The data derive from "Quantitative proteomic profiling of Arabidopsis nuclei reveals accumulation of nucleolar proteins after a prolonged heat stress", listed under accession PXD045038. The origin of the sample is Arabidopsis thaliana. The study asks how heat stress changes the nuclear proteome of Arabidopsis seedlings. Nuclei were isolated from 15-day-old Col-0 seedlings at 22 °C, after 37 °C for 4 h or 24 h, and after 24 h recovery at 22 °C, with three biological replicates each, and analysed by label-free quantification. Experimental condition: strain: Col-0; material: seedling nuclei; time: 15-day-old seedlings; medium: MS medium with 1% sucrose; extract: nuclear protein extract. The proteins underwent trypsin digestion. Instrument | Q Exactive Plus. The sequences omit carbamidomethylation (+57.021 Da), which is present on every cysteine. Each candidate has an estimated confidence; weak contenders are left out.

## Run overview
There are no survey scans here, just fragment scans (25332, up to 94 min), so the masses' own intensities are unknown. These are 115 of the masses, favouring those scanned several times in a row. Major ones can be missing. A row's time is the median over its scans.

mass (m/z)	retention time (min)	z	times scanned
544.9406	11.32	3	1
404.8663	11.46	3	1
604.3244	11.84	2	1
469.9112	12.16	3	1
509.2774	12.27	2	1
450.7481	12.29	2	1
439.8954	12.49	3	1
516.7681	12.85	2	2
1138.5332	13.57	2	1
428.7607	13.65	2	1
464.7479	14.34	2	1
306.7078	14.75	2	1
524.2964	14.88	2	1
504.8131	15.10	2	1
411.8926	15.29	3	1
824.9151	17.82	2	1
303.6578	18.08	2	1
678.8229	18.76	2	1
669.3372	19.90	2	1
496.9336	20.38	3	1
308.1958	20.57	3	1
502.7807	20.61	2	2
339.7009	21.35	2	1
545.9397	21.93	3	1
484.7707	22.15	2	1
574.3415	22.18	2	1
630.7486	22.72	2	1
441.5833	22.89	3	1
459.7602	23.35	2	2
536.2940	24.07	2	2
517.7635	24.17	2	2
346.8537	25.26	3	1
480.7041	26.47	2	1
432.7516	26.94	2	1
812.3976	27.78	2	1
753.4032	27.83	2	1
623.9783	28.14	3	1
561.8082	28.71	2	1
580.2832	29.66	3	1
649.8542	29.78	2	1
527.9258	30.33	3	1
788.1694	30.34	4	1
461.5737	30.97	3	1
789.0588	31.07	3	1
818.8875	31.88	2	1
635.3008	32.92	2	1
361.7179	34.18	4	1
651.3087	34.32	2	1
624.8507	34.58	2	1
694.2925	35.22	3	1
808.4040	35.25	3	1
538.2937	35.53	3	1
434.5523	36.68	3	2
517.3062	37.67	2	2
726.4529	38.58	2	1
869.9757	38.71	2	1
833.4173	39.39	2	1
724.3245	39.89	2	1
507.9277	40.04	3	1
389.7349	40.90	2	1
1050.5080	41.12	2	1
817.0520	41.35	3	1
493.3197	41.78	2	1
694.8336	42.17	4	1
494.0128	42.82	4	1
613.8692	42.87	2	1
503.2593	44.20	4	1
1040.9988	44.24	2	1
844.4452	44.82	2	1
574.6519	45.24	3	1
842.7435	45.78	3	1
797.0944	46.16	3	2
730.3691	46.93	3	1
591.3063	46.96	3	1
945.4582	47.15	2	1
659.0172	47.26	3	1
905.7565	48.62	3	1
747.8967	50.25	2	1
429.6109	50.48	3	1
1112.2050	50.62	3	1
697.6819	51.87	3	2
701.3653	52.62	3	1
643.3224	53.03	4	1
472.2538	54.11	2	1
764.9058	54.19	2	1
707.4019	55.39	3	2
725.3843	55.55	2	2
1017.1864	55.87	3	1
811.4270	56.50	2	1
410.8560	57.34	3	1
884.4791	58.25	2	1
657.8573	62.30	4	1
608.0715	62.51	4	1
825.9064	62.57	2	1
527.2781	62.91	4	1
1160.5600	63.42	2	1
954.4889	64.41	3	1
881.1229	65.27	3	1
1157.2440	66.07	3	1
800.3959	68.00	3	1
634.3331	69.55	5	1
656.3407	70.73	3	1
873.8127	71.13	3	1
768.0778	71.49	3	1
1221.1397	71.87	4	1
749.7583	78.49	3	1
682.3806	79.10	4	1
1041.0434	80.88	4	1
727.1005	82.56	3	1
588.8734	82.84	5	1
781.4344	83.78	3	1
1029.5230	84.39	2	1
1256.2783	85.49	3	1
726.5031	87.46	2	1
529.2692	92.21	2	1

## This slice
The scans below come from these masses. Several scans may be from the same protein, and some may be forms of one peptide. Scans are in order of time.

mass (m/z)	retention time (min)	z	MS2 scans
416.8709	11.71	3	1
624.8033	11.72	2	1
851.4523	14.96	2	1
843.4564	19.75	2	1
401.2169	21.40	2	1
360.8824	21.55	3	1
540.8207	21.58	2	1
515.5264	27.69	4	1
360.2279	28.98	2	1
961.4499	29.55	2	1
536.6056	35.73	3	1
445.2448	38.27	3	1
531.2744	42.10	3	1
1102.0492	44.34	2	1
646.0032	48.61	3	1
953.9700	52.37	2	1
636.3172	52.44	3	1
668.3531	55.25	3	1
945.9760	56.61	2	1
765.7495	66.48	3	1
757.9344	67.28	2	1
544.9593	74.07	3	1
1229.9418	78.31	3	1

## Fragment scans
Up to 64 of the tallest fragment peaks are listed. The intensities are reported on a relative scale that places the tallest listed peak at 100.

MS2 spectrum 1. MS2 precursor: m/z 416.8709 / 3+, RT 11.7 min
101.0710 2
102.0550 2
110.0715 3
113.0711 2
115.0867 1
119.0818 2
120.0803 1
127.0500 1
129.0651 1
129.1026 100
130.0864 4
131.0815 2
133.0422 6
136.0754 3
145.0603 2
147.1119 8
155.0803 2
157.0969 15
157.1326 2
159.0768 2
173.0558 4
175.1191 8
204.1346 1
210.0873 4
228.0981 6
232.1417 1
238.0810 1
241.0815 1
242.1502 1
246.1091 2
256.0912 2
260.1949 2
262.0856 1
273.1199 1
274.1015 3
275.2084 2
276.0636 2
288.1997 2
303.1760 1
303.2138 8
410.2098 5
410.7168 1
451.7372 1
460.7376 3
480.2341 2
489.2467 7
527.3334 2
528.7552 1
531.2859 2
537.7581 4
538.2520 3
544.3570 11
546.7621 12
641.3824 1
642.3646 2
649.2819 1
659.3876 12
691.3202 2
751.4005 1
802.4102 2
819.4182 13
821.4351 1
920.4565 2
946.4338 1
Peak labels: {"y1": 147.11, "y2": 303.21, "y4": 544.36, "y5": 659.39, "y6": 819.42, "y6++": 410.21, "y7": 920.46, "y7++": 460.74, "y8++": 489.25, "y9++": 546.76, "b2": 157.10, "y1-NH3": 130.09, "y4-NH3": 527.33, "y5-H2O": 641.38, "y5-NH3": 642.36, "y7-H2O++": 451.74, "y8-H2O++": 480.23, "y9-H2O++": 537.76, "y9-NH3++": 538.25, "a2": 129.10, "internal GT-CO": 131.08, "internal DG-CO": 145.06, "internal GT": 159.08, "internal DG": 173.06, "internal QI": 242.15, "internal DGT-H2O": 256.09, "internal TC": 262.09, "internal DGT": 274.10, "internal CD": 276.06, "imm Q": 101.07, "imm C(cam)": 133.04}
Proposed peptides:
* GVDGTCDQIRK, confident
Source protein: Cysteine proteinase RD21A (RD21A, P43297)

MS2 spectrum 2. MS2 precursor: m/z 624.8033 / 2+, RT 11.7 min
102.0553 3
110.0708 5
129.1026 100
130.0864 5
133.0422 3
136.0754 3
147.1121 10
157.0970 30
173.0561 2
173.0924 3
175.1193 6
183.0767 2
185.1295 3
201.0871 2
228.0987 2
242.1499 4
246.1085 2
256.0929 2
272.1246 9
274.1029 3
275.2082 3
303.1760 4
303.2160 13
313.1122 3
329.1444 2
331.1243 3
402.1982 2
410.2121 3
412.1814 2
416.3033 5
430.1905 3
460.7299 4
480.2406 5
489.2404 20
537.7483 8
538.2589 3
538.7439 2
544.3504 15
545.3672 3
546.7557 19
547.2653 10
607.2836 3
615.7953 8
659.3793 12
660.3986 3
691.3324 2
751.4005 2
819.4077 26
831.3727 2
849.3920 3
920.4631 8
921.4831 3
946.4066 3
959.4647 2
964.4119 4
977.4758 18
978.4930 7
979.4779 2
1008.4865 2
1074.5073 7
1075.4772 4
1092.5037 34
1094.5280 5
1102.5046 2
Same neutral mass as scan 1, in a different charge state and at about the same time. Recurring here: that scan's y4, y5, y6, y6++, y7, y7++, y8++ and y9++.
Peak labels: {"y1": 147.11, "y2": 303.22, "y3": 416.30, "y4": 544.35, "y5": 659.38, "y6": 819.41, "y6++": 410.21, "y7": 920.46, "y7++": 460.73, "y8": 977.48, "y8++": 489.24, "y9": 1092.50, "y9++": 546.76, "b2": 157.10, "b3": 272.12, "b4": 329.14, "b5": 430.19, "b9": 946.41, "b10": 1102.50, "y1-NH3": 130.09, "y8-H2O": 959.46, "y8-H2O++": 480.24, "y9-H2O": 1074.51, "y9-NH3": 1075.48, "y9-H2O++": 537.75, "b5-H2O": 412.18, "a2": 129.10, "a5": 402.20, "parent-H2O++": 615.80, "internal DG": 173.06, "internal QI": 242.15, "internal DGT-H2O": 256.09, "internal DGT": 274.10, "imm C(cam)": 133.04}
Proposed peptides:
* GVDGTCDQIRK, confident
Source protein: Cysteine proteinase RD21A (RD21A, P43297)

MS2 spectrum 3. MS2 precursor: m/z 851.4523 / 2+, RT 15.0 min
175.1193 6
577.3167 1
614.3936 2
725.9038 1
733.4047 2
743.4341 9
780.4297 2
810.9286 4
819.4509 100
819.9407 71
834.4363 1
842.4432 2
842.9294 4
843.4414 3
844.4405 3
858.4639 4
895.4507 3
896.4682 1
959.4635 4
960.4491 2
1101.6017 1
Peak labels: {"y1": 175.12, "y5": 614.39, "y6": 743.43, "y7": 858.46, "y9": 1101.60, "b7": 844.44, "b8": 959.46, "y12-NH3++": 725.90, "parent-CH4SO++": 819.45, "parent-H2O++": 842.44, "parent-NH3++": 842.93}
Proposed peptides:
* SM[Oxidation]PIRKDDEVQIVR, fairly confident
Source protein: Large ribosomal subunit protein uL24z (RPL26A, P51414)

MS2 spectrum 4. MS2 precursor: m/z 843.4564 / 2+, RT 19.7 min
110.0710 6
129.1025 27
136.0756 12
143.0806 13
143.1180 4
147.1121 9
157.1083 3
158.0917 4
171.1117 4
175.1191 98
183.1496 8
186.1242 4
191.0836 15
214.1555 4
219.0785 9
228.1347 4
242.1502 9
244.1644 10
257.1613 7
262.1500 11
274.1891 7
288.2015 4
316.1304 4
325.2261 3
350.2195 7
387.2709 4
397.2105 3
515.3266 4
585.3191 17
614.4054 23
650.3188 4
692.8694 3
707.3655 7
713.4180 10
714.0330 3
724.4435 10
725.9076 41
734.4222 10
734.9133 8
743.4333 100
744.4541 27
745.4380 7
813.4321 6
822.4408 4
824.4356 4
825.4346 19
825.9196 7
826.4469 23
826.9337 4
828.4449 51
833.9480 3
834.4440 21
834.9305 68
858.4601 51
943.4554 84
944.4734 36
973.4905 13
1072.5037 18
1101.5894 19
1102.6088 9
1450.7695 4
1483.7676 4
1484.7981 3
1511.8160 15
Relative to scan 3, this peptide measures about 15.99 Da lighter. Shared peaks include that scan's y1, y5, y6, y7 and y9. Moved by the same mass: scan 3's b7 to 828.44, b8 to 943.46.
Peak labels: {"y1": 175.12, "y2": 274.19, "y3": 387.27, "y4": 515.33, "y5": 614.41, "y6": 743.43, "y7": 858.46, "y8": 973.49, "y9": 1101.59, "y12++": 734.42, "b2": 219.08, "b3": 316.13, "b5": 585.32, "b6": 713.42, "b7": 828.44, "b8": 943.46, "b9": 1072.50, "b11++": 650.32, "b13": 1511.82, "y1-H2O": 157.11, "y1-NH3": 158.09, "y2-NH3": 257.16, "y12-NH3++": 725.91, "a2": 191.08, "parent-H2O++": 834.44, "parent-NH3++": 834.93, "internal QI-CO": 214.16, "internal VQ": 228.13, "internal QI": 242.15}
Proposed peptides:
* SMPIRKDDEVQIVR, confident
Source protein: Large ribosomal subunit protein uL24z (RPL26A, P51414)

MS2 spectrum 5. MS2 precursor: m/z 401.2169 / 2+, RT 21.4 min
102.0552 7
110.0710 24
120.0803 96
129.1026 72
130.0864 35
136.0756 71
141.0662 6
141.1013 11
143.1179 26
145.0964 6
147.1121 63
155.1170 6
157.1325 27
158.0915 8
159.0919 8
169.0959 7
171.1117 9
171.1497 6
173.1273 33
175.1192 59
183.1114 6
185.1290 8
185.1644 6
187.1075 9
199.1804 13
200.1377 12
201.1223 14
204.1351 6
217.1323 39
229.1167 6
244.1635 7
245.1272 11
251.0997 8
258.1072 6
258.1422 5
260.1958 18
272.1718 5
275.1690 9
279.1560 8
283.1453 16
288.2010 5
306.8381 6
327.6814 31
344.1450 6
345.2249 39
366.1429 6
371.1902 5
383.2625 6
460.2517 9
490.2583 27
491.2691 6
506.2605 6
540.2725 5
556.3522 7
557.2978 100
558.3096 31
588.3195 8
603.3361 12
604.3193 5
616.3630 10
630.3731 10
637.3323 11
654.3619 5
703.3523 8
Peak labels: {"y1": 175.12, "y2": 288.20, "y3": 345.22, "y4": 460.25, "y5": 557.30, "y5++": 279.16, "y6": 654.36, "y6++": 327.68, "b2": 245.13, "y1-NH3": 158.09, "y5-NH3": 540.27, "y6-NH3": 637.33, "a2": 217.13, "imm F": 120.08}
Proposed peptides:
* FPPDGIR, confident
Source protein: hypothetical protein (AT9943_LOCUS15222, A0A7G2EZJ7)

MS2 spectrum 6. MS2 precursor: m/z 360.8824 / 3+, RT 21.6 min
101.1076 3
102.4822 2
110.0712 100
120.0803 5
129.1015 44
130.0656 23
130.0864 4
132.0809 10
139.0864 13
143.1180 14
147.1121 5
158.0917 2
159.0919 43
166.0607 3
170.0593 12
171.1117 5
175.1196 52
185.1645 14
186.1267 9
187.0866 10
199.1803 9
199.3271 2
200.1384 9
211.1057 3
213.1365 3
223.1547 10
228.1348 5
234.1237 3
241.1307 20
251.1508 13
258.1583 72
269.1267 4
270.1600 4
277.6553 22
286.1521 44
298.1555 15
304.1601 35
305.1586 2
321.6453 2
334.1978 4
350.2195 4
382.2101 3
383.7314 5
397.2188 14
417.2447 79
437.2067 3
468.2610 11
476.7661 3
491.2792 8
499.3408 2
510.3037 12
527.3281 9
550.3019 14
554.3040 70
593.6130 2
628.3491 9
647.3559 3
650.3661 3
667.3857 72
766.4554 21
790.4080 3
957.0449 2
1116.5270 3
Peak labels: {"y1": 175.12, "y2": 304.16, "y3": 417.24, "y4": 554.30, "y4++": 277.66, "y5": 667.39, "y5++": 334.20, "y6": 766.46, "y6++": 383.73, "y7++": 476.77, "b2++": 158.09, "b4": 527.33, "y2-H2O": 286.15, "y5-NH3": 650.37, "y7-NH3++": 468.26, "b2-NH3": 298.16, "b3-NH3": 397.22, "b4-NH3": 510.30, "b5-NH3": 647.36, "a1": 101.11, "a4": 499.34, "internal IH-CO": 223.15, "internal IH": 251.15, "internal VIH": 350.22, "imm H": 110.07, "imm W": 159.09}
Proposed peptides:
* KWVIHIER, confident
Source protein: Large ribosomal subunit protein uL24z (RPL26A, P51414) (or a close relative)

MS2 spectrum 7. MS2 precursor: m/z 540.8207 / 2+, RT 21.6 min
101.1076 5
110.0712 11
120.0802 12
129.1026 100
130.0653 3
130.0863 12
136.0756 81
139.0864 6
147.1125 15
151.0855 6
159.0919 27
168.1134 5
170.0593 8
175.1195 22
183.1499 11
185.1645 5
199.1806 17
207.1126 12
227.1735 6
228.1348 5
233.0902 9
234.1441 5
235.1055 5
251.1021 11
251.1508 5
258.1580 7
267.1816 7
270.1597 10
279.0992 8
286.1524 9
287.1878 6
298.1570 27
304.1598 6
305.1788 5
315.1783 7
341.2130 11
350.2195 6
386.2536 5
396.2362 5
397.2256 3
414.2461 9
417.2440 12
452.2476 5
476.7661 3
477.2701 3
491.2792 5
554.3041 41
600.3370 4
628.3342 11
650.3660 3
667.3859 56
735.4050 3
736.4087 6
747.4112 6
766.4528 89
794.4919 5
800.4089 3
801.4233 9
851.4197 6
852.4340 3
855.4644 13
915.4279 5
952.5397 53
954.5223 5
Same neutral mass as scan 6, at another charge and at about the same time. Shared peaks include scan 6's y1, y2, y3, y4, y5, y6 and y7++.
Peak labels: {"y1": 175.12, "y2": 304.16, "y3": 417.24, "y4": 554.30, "y5": 667.39, "y6": 766.45, "y7": 952.54, "y7++": 476.77, "b2": 315.18, "b3": 414.25, "y2-H2O": 286.15, "y5-NH3": 650.37, "b2-NH3": 298.16, "b3-H2O": 396.24, "b3-NH3": 397.23, "a1": 101.11, "a2": 287.19, "a3": 386.25, "internal IH": 251.15, "internal VIH": 350.22, "imm H": 110.07, "imm W": 159.09, "y7++ 13C": 477.27}
Proposed peptides:
* KWVIHIER, confident
Source protein: Large ribosomal subunit protein uL24z (RPL26A, P51414) (or a close relative)
Probable co-eluting peptide: LLNLHSVASK (2+, m/z 541.32): y1 147.11, b2 227.17, y2 234.14, y3 305.18, y5 491.28, y6 628.33, y8 855.46

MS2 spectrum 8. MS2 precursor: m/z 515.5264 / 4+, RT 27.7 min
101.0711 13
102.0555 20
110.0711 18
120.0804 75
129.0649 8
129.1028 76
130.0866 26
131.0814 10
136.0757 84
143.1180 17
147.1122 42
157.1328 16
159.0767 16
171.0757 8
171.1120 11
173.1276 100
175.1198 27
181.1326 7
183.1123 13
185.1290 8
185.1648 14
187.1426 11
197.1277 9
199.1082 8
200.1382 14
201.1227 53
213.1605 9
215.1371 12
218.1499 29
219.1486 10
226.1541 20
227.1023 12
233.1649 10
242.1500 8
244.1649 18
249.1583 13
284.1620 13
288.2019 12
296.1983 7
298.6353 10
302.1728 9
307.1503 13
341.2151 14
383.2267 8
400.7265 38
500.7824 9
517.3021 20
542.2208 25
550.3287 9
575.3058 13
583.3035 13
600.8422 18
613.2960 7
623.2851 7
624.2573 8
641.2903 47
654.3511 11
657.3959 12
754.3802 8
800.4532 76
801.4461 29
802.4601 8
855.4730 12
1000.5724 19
Peak labels: no ion series assigned
Proposed peptides: no reliable match

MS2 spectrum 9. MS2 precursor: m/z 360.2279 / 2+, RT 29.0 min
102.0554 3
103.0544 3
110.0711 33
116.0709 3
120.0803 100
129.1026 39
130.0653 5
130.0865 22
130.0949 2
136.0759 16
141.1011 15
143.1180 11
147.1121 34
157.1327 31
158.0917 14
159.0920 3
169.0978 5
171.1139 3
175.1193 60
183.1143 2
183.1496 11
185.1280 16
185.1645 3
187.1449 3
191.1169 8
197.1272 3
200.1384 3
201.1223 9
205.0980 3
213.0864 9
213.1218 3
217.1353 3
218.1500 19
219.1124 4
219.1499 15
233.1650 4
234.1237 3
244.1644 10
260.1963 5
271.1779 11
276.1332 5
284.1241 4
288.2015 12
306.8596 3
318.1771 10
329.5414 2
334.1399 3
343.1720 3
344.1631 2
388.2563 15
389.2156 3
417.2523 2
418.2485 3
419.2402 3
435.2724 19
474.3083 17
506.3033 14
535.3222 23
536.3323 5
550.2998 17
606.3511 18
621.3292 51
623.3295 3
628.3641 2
Peak labels: {"y1": 147.11, "y2": 218.15, "y4": 388.26, "y5": 535.32, "y6": 606.35, "b2": 185.13, "b4": 389.22, "y1-H2O": 129.10, "y1-NH3": 130.09, "y2-H2O": 200.14, "y2-NH3": 201.12, "a2": 157.13, "internal AFG": 276.13, "imm F": 120.08}
Proposed peptides:
* LAFGLAK, fairly confident
Source protein: DEAD-box ATP-dependent RNA helicase 9, mitochondrial (RH9, Q9LUW6)

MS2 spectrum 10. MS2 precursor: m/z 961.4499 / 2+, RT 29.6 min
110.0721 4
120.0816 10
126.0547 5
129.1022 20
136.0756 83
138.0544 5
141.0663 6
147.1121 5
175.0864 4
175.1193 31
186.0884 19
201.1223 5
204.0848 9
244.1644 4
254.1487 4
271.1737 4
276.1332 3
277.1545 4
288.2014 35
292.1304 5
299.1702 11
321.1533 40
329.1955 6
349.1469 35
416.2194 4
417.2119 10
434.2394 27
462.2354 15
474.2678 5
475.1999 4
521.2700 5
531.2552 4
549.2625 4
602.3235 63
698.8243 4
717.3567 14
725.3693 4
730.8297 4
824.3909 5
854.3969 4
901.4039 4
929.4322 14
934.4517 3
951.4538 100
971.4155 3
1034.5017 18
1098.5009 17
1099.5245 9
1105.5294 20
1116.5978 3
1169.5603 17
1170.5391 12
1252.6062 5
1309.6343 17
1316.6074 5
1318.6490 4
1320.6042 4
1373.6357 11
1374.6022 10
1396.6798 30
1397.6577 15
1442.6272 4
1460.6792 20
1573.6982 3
Peak labels: {"y1": 175.12, "y2": 288.20, "y4": 474.27, "y6": 602.32, "y7": 717.36, "y8": 854.40, "y9": 951.45, "y10": 1098.50, "y12": 1316.61, "y13": 1373.64, "y14": 1460.68, "y14++": 730.83, "b3": 186.09, "b4": 349.15, "b5": 462.24, "b6": 549.26, "b9": 824.39, "b10": 971.42, "y2-NH3": 271.17, "y9-NH3": 934.45, "y10-CH4SO": 1034.50, "y12-CH4SO": 1252.61, "y13-CH4SO": 1309.63, "y14-H2O": 1442.63, "b6-H2O": 531.26, "a4": 321.15, "a5": 434.24, "a6": 521.27, "internal LS": 201.12, "internal GFA": 276.13, "internal YL": 277.15, "internal GAY": 292.13, "imm H": 110.07, "imm F": 120.08, "imm Y": 136.08}
Proposed peptides:
* GGAYLSGFAM[Oxidation]PHDGAGEIR, confident
Source protein: hypothetical protein (AT9943_LOCUS15222, A0A7G2EZJ7)

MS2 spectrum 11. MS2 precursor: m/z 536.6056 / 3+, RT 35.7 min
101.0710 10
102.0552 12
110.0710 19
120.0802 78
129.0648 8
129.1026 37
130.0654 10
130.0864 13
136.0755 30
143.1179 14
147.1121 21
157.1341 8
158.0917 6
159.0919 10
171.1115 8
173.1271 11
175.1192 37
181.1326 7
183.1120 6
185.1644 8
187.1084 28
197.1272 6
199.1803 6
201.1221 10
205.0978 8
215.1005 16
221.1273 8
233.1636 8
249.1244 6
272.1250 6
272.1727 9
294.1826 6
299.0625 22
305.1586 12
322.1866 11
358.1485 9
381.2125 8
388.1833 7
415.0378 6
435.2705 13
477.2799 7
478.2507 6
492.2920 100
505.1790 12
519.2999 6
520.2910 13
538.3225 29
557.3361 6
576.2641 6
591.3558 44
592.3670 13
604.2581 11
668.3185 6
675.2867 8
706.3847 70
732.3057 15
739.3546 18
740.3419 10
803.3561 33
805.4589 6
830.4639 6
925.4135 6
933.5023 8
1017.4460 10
Peak labels: {"y1": 175.12, "y2": 322.19, "y3": 435.27, "y4": 492.29, "y5": 591.36, "y6": 706.38, "y7": 805.46, "y9": 933.50, "b3": 358.15, "b4": 505.18, "b5": 604.26, "b6": 675.29, "b7": 732.31, "b8": 803.36, "b10": 1017.45, "y1-NH3": 158.09, "y2-NH3": 305.16, "b8-CH4SO": 739.35, "internal AG-CO": 101.07, "internal AG": 129.06, "internal VA-CO": 143.12, "internal VA": 171.11, "internal VD-CO": 187.11, "internal VD": 215.10, "internal DVG": 272.13, "imm H": 110.07, "imm F": 120.08, "imm Y": 136.08}
Proposed peptides:
* GYHM[Oxidation]VAGAVDVGLFR, confident
Source protein: hypothetical protein (AT9943_LOCUS15222, A0A7G2EZJ7)

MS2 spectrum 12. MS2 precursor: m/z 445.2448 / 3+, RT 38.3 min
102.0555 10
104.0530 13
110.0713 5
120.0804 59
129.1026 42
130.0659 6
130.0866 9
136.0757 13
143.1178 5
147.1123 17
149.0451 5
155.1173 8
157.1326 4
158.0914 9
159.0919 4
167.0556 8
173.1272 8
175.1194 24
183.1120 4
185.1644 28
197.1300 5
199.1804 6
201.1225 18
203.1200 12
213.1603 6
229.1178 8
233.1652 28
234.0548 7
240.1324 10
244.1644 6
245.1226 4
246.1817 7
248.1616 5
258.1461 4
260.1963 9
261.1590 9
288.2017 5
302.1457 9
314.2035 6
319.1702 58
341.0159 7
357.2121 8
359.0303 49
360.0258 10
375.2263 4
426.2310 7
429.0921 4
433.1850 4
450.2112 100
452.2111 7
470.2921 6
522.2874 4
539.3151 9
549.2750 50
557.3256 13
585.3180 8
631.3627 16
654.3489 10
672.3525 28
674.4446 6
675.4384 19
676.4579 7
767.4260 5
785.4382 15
Peak labels: {"y1": 175.12, "y3": 319.17, "y4": 450.21, "y5": 549.28, "b2": 229.12, "b3": 357.21, "b4": 470.29, "b5": 585.32, "b6": 672.35, "b7": 785.44, "y1-NH3": 158.09, "y2-NH3": 245.12, "y3-NH3": 302.15, "y4-NH3": 433.19, "b6-H2O": 654.35, "b7-H2O": 767.43, "a2": 201.12, "a5": 557.33, "internal IV-CO": 185.16, "internal IV": 213.16, "imm M": 104.05}
Proposed peptides:
* DLKLDSIVMGSR, confident
Source protein: hypothetical protein (AXX17_At3g48390, A0A384LEC5)

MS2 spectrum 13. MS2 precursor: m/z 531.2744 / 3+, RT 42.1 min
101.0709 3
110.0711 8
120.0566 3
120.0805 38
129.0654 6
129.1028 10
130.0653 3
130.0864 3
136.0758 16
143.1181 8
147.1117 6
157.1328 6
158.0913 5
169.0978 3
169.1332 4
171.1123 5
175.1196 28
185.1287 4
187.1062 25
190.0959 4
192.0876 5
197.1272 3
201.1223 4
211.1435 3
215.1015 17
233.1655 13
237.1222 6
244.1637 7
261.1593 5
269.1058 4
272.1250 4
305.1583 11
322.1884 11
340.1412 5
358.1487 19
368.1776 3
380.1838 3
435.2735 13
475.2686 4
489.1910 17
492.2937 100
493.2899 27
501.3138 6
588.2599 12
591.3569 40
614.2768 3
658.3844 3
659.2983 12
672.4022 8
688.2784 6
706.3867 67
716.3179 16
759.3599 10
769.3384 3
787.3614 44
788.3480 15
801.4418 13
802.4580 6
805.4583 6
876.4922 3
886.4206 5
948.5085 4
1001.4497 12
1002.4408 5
Compared with scan 11, this peptide measures about 15.99 Da lighter. Recurring here: scan 11's b3, y1, y2, y3, y4, y5, y6 and y7. Shifted by that mass: that scan's b4 to 489.19, b5 to 588.26, b6 to 659.30, b7 to 716.32, b8 to 787.36.
Peak labels: {"y1": 175.12, "y2": 322.19, "y3": 435.27, "y4": 492.29, "y5": 591.36, "y6": 706.39, "y7": 805.46, "y8": 876.49, "b3": 358.15, "b4": 489.19, "b5": 588.26, "b6": 659.30, "b7": 716.32, "b8": 787.36, "b9": 886.42, "b10": 1001.45, "y1-NH3": 158.09, "y2-NH3": 305.16, "y4-NH3": 475.27, "b3-H2O": 340.14, "b8-H2O": 769.34, "a8": 759.36, "internal AG-CO": 101.07, "internal AG": 129.07, "internal VA-CO": 143.12, "internal VA": 171.11, "internal VD-CO": 187.11, "internal VD": 215.10, "internal LF-CO": 233.17, "internal LF": 261.16, "internal HM": 269.11, "internal DVG": 272.13, "internal HMV": 368.18, "imm H": 110.07, "imm F": 120.08, "imm Y": 136.08}
Proposed peptides:
* GYHMVAGAVDVGLFR, confident
Source protein: hypothetical protein (AT9943_LOCUS15222, A0A7G2EZJ7)

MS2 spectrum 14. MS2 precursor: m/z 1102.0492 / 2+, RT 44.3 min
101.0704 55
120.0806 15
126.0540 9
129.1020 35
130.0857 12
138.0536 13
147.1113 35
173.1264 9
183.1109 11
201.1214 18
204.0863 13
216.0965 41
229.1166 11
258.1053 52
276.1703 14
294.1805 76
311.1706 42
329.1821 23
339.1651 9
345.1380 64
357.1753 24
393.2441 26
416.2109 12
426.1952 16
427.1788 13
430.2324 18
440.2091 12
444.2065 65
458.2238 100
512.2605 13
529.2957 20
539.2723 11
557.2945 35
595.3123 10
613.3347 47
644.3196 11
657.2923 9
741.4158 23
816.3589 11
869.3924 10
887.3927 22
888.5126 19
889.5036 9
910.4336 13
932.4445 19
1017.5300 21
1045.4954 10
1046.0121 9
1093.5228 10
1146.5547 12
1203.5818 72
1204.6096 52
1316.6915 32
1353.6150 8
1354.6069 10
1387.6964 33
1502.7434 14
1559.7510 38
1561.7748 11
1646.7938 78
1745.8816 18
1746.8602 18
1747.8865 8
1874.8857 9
Peak labels: {"y1": 147.11, "y2": 294.18, "y3": 393.24, "y5": 613.33, "y6": 741.42, "y7": 888.51, "y8": 1017.53, "y9": 1146.55, "y10": 1203.58, "y11": 1316.69, "y12": 1387.70, "y13": 1502.74, "y14": 1559.75, "y15": 1646.79, "y16": 1745.88, "y17": 1874.89, "y19++": 1045.50, "b2": 201.12, "b3": 329.18, "b4": 458.22, "b5": 557.29, "b6": 644.32, "b8": 816.36, "b9": 887.39, "y1-H2O": 129.10, "y1-NH3": 130.09, "y2-H2O": 276.17, "b2-H2O": 183.11, "b3-H2O": 311.17, "b4-H2O": 440.21, "b5-H2O": 539.27, "b9-H2O": 869.39, "a2": 173.13, "a5": 529.30, "parent-NH3++": 1093.52, "internal SQ": 216.10, "internal EV": 229.12, "internal QE": 258.11, "internal QEV-H2O": 339.17, "internal SQE": 345.14, "internal QEV": 357.18, "internal SQEV": 444.21, "imm Q": 101.07, "imm F": 120.08}
Proposed peptides:
* ISQEVSGDALGEEFKGYVFK, tentative
* LSQEVSGDALGEEFKGYVFK, tentative
Source protein: Small ribosomal subunit protein eS6y (RPS6B, P51430) (or a close relative)

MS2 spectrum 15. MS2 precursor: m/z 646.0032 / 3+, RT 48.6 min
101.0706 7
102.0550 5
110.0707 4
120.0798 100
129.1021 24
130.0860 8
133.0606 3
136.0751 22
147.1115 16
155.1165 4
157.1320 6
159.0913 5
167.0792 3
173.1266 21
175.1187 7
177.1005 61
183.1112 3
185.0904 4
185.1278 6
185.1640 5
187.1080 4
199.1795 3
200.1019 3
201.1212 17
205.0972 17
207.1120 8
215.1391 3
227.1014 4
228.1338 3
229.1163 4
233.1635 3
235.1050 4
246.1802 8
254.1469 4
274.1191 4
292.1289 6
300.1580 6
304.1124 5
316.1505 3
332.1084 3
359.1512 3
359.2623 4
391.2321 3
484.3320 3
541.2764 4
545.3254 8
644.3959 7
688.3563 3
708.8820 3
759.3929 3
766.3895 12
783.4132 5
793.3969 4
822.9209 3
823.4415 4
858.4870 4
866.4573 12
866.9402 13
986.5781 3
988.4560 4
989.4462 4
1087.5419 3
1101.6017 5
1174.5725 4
Peak labels: {"y1": 147.11, "y2": 246.18, "y3": 359.26, "y5": 545.33, "y6": 644.40, "y8": 858.49, "y9": 986.58, "y10": 1101.60, "y13++": 708.88, "y14++": 766.39, "y15++": 822.92, "y16++": 866.46, "b2": 205.10, "b3": 292.13, "y1-H2O": 129.10, "y1-NH3": 130.09, "b3-H2O": 274.12, "a2": 177.10, "internal SI-CO": 173.13, "internal SI-H2O": 183.11, "internal SI": 201.12, "internal FS-CO": 207.11, "internal ID": 229.12, "internal FS": 235.11, "internal SID": 316.15, "internal DDT": 332.11, "internal DKD": 359.15, "imm E": 102.06, "imm F": 120.08}
Proposed peptides:
* GFSIDDTVDKDVVGELVK, confident
Source protein: Hexokinase-2 (HXK2, P93834)

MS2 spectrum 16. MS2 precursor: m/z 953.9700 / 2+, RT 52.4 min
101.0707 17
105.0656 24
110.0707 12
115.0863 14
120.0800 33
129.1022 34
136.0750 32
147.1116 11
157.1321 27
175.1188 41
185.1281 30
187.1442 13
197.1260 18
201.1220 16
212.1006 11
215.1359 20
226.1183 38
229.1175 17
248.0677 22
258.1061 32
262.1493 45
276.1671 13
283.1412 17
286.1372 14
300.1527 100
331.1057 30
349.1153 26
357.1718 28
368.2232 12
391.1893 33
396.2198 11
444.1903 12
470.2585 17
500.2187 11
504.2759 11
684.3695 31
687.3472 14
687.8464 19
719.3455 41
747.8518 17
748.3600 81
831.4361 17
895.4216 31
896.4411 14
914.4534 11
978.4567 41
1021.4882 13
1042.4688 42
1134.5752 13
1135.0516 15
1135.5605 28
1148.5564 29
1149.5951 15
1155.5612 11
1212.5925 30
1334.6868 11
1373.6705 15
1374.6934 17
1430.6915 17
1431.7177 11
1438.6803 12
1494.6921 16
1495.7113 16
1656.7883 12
Peak labels: {"y1": 175.12, "y2": 262.15, "y3": 391.19, "y4": 504.28, "y6": 748.36, "y7": 895.42, "y8": 1042.47, "y9": 1155.56, "y10": 1212.59, "y12++": 719.35, "y13": 1494.69, "y13++": 747.85, "b2": 185.13, "b3": 300.15, "b5": 470.26, "y7-CH4SO": 831.44, "y12-CH4SO++": 687.35, "a2": 157.13, "internal LD-CO": 201.12, "internal PQ": 226.12, "internal LD": 229.12, "internal GPQ": 283.14, "internal DLG": 286.14, "internal LGPQ": 396.22, "imm Q": 101.07, "imm F": 120.08, "y12-CH4SO++ 13C": 687.85}
Proposed peptides:
* ALDLGPQGIM[Oxidation]FPM[Oxidation]IESR, confident
Source protein: hypothetical protein (AT9943_LOCUS15222, A0A7G2EZJ7)

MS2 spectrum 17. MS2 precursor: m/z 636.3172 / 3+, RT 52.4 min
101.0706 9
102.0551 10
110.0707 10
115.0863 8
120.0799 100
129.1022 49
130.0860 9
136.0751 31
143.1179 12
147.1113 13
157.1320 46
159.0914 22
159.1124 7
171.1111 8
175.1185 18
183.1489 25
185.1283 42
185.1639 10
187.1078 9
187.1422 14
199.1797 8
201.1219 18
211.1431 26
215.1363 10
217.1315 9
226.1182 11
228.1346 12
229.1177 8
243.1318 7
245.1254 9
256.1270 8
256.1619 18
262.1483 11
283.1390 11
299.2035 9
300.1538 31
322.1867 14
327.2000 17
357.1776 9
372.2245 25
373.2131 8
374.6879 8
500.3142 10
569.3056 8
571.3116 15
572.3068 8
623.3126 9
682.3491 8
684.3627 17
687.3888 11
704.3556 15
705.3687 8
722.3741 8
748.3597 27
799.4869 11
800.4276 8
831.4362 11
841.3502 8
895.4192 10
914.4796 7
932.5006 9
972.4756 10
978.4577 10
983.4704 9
The same neutral mass as scan 16, in a different charge state and at about the same time. The peaks in common include scan 16's b2, b3, y1, y2, y6 and y7.
Peak labels: {"y1": 175.12, "y2": 262.15, "y6": 748.36, "y6++": 374.69, "y7": 895.42, "b2": 185.13, "b3": 300.15, "y2-NH3": 245.13, "y6-CH4SO": 684.36, "y7-CH4SO": 831.44, "a2": 157.13, "internal GPQ": 283.14, "imm Q": 101.07, "imm E": 102.06, "imm F": 120.08}
Proposed peptides:
* ALDLGPQGIM[Oxidation]FPM[Oxidation]IESR, fairly confident
Source protein: hypothetical protein (AT9943_LOCUS15222, A0A7G2EZJ7)
Probable co-eluting peptide: LAAAILGGVDNIWIKPGAK (3+, m/z 636.38): y1 147.11, b3 256.16, b4 327.20, y4 372.22, y5 500.31

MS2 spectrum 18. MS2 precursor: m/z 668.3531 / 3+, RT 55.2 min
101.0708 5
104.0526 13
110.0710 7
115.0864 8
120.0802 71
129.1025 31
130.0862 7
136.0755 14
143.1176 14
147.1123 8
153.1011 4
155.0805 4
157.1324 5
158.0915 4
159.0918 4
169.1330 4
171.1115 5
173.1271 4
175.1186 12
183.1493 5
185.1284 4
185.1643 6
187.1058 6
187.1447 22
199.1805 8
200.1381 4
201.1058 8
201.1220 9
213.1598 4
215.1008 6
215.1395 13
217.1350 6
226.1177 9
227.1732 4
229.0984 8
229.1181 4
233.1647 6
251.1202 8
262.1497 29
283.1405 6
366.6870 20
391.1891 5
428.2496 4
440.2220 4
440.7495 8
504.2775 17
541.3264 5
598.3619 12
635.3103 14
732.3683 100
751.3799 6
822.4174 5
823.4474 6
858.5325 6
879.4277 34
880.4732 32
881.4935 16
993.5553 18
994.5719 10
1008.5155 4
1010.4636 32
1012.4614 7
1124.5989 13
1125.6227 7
Compared with scan 16, the neutral mass is about 96.11 Da heavier. The peaks in common include that scan's y1, y2, y3 and y4.
Peak labels: {"y1": 175.12, "y2": 262.15, "y3": 391.19, "y4": 504.28, "y5": 635.31, "y6": 732.37, "y6++": 366.69, "y7": 879.43, "y7++": 440.22, "y8": 1010.46, "b2": 200.14, "b4": 428.25, "b5": 541.33, "b6": 598.36, "b8": 823.45, "b9": 880.47, "b9++": 440.75, "b10": 993.56, "b11": 1124.60, "y1-NH3": 158.09, "internal LG-CO": 143.12, "internal GP": 155.08, "internal AL-CO": 157.13, "internal LG": 171.11, "internal AL": 185.13, "internal PM-CO": 201.11, "internal LD-CO": 201.12, "internal PQ": 226.12, "internal PM": 229.10, "internal LD": 229.12, "internal GPQ": 283.14, "imm Q": 101.07, "imm M": 104.05, "imm F": 120.08}
Proposed peptides:
* KALDLGPQGIMFPMIESR, confident
Source protein: hypothetical protein (AT9943_LOCUS15222, A0A7G2EZJ7)

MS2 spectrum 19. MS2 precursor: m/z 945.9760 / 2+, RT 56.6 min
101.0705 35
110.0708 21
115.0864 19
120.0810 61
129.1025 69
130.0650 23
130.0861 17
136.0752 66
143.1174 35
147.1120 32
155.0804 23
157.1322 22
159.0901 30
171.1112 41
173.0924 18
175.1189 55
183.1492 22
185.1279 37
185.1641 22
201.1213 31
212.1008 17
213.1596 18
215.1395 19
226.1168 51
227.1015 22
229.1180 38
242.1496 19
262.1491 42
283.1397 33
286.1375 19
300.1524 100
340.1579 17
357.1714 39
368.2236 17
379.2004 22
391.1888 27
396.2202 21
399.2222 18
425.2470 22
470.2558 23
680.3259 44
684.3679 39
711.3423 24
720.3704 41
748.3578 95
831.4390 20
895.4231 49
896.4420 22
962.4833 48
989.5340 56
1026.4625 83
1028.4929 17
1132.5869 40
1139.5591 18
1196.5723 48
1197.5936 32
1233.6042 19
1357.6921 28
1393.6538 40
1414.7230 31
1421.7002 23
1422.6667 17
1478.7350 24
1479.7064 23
Relative to scan 16, this peptide measures about 15.99 Da lighter. The peaks in common include that scan's b2, b3, b5, y1, y2, y3, y6 and y7. Shifted by that mass, divided by the ion's charge: that scan's y8 to 1026.46, y9 to 1139.56, y12++ to 711.34.
Peak labels: {"y1": 175.12, "y2": 262.15, "y3": 391.19, "y6": 748.36, "y7": 895.42, "y8": 1026.46, "y9": 1139.56, "y10": 1196.57, "y12": 1421.70, "y12++": 711.34, "b2": 185.13, "b3": 300.15, "b5": 470.26, "a2": 157.13, "internal GPQ": 283.14, "internal DLG": 286.14, "internal GPQG": 340.16, "internal LGPQ": 396.22, "internal LDLG": 399.22, "imm Q": 101.07, "imm F": 120.08}
Proposed peptides:
* ALDLGPQGIMFPM[Oxidation]IESR, confident
Source protein: hypothetical protein (AT9943_LOCUS15222, A0A7G2EZJ7)

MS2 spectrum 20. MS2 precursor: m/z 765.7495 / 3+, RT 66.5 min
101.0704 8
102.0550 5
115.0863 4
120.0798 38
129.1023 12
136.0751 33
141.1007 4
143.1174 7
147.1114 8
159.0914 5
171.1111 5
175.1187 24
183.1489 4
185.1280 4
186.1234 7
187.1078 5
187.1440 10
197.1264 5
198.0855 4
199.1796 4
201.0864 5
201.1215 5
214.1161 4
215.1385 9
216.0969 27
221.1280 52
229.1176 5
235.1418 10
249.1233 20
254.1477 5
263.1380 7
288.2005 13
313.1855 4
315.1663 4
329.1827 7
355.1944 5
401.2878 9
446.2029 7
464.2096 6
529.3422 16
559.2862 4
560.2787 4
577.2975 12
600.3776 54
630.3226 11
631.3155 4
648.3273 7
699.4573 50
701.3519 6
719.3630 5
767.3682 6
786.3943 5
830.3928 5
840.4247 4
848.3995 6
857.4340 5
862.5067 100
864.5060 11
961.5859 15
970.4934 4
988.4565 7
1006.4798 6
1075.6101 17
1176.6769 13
Peak labels: {"y1": 175.12, "y2": 288.20, "y3": 401.29, "y4": 529.34, "y5": 600.38, "y6": 699.46, "y7": 862.51, "y8": 961.59, "y9": 1075.61, "y10": 1176.68, "b2": 249.12, "b4": 464.21, "b5": 577.30, "b6": 648.33, "b7": 719.36, "b8": 848.40, "b10": 1006.48, "b4-H2O": 446.20, "b5-H2O": 559.29, "b5-NH3": 560.28, "b6-H2O": 630.32, "b6-NH3": 631.32, "b7-H2O": 701.35, "b8-H2O": 830.39, "b10-H2O": 988.46, "a2": 221.13, "internal GL-CO": 143.12, "internal GL": 171.11, "internal LA": 185.13, "internal NV-CO": 186.12, "internal LT-CO": 187.14, "internal LT-H2O": 197.13, "internal SQ-H2O": 198.09, "internal AE": 201.09, "internal NV": 214.12, "internal LT": 215.14, "internal SQ": 216.10, "internal VY-CO": 235.14, "internal VY": 263.14, "internal QLA": 313.19, "internal TNV": 315.17, "internal SQL": 329.18, "imm Q": 101.07, "imm E": 102.06, "imm F": 120.08, "imm Y": 136.08}
Proposed peptides:
* TFSQLAAETGLTNVYVAQLLR, confident
Source protein: Cyanate hydratase (CYN, O22683)

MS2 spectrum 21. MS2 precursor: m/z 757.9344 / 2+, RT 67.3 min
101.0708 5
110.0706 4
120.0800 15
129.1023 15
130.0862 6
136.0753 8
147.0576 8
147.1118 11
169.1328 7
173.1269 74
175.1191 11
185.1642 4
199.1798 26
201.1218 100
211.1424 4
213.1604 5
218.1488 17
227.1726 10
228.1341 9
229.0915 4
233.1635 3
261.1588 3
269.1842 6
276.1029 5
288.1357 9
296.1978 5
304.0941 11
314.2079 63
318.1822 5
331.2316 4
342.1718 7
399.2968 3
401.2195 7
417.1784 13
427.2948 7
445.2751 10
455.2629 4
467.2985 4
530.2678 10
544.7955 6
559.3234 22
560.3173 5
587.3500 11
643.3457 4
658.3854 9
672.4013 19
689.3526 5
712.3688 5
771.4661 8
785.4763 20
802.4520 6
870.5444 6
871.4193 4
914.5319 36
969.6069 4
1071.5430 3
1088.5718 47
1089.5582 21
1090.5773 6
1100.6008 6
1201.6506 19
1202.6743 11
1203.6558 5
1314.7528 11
Peak labels: {"y1": 147.11, "y5": 559.32, "y6": 672.40, "y10": 1088.57, "y10++": 544.80, "y11": 1201.65, "y12": 1314.75, "b2": 201.12, "b3": 314.21, "b4": 427.29, "y1-H2O": 129.10, "y1-NH3": 130.09, "y10-NH3": 1071.54, "b3-H2O": 296.20, "a2": 173.13, "a4": 399.30, "internal NL": 228.13, "internal MPST": 417.18, "imm Q": 101.07}
Proposed peptides:
* SLILMPSTIGNLQK, tentative
* SLIMLPSTIGNLQK, doubtful

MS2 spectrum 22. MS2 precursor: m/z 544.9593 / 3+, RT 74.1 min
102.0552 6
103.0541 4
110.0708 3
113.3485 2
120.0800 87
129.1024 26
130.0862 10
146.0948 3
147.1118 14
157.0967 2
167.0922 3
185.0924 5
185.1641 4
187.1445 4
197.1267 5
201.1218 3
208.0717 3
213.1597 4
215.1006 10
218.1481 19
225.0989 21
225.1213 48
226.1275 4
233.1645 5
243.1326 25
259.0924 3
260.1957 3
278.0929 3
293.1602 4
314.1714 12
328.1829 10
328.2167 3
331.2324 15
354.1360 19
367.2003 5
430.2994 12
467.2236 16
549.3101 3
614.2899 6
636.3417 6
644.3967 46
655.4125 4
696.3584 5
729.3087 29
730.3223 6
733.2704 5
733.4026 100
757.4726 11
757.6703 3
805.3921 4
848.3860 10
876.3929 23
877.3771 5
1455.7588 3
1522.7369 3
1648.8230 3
Peak labels: {"y1": 147.11, "y2": 218.15, "y3": 331.23, "y4": 430.30, "y6": 644.40, "y7": 757.47, "b2": 225.10, "b3": 354.14, "b4": 467.22, "b5": 614.29, "b6": 729.31, "b7": 876.39, "y1-H2O": 129.10, "y1-NH3": 130.09, "y2-NH3": 201.12, "y12-NH3++": 696.36, "a7": 848.39, "internal IV-CO": 185.16, "internal IV": 213.16, "internal VD": 215.10, "internal EL-H2O": 225.12, "internal EL": 243.13, "internal VDV": 314.17, "internal IVD": 328.18, "imm E": 102.06, "imm H": 110.07, "imm F": 120.08}
Proposed peptides:
* SHELFDFIVDVLAK, confident
Source protein: Hexokinase-2 (HXK2, P93834)

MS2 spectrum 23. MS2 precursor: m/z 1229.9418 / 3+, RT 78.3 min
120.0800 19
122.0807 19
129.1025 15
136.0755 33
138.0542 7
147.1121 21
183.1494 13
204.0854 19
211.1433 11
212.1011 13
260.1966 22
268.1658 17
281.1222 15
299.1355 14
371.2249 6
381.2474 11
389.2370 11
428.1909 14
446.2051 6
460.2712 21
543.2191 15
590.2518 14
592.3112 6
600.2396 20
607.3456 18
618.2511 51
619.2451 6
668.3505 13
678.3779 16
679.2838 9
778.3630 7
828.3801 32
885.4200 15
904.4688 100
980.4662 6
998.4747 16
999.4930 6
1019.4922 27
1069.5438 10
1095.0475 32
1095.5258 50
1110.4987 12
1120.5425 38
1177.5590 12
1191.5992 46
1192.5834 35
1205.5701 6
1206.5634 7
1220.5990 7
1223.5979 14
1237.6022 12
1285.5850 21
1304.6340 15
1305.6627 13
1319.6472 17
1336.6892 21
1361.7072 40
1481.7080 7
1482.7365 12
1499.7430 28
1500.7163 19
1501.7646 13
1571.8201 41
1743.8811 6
Peak labels: no ion series assigned
Proposed peptides: no confident match

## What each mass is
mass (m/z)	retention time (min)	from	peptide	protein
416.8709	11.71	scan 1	GVDGTCDQIRK	RD21A
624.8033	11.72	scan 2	GVDGTCDQIRK	RD21A
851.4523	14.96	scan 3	SM[Oxidation]PIRKDDEVQIVR	RPL26A
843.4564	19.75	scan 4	SMPIRKDDEVQIVR	RPL26A
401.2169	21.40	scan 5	FPPDGIR	hypothetical protein (A0A7G2EZJ7)
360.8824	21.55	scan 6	KWVIHIER	RPL26A (or a close relative)
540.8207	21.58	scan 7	KWVIHIER	RPL26A (or a close relative)
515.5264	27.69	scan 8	not assigned	-
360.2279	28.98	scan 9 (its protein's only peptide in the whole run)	LAFGLAK	RH9 (rests on one peptide)
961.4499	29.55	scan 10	GGAYLSGFAM[Oxidation]PHDGAGEIR	hypothetical protein (A0A7G2EZJ7)
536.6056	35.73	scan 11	GYHM[Oxidation]VAGAVDVGLFR	hypothetical protein (A0A7G2EZJ7)
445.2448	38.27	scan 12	DLKLDSIVMGSR	hypothetical protein (A0A384LEC5)
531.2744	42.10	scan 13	GYHMVAGAVDVGLFR	hypothetical protein (A0A7G2EZJ7)
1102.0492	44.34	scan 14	ISQEVSGDALGEEFKGYVFK (I or L uncertain)	RPS6B (or a close relative)
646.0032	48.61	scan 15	GFSIDDTVDKDVVGELVK	HXK2
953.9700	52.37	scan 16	ALDLGPQGIM[Oxidation]FPM[Oxidation]IESR	hypothetical protein (A0A7G2EZJ7)
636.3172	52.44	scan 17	ALDLGPQGIM[Oxidation]FPM[Oxidation]IESR	hypothetical protein (A0A7G2EZJ7)
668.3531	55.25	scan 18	KALDLGPQGIMFPMIESR	hypothetical protein (A0A7G2EZJ7)
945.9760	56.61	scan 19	ALDLGPQGIMFPM[Oxidation]IESR	hypothetical protein (A0A7G2EZJ7)
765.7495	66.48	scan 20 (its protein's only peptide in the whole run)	TFSQLAAETGLTNVYVAQLLR	CYN (rests on one peptide)
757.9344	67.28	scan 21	SLILMPSTIGNLQK (uncertain)	-
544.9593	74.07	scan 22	SHELFDFIVDVLAK	HXK2
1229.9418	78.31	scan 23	not assigned	-

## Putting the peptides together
- Scans 3, 4, 6 and 7: 2 peptides of Large ribosomal subunit protein uL24z (RPL26A, P51414). These scans cover residues 46-59 and 76-83 of its 146 residues. 1 of the peptides could also come from a close relative.
- Scans 5, 10, 11, 13, 16, 17, 18 and 19: 5 peptides of hypothetical protein (AT9943_LOCUS15222, A0A7G2EZJ7). These scans cover residues 156-173, 185-191, 285-303 and 306-320 of its 358 residues.
- Scans 15 and 22: 2 peptides of Hexokinase-2 (HXK2, P93834). These scans cover residues 140-153 and 196-213 of its 502 residues.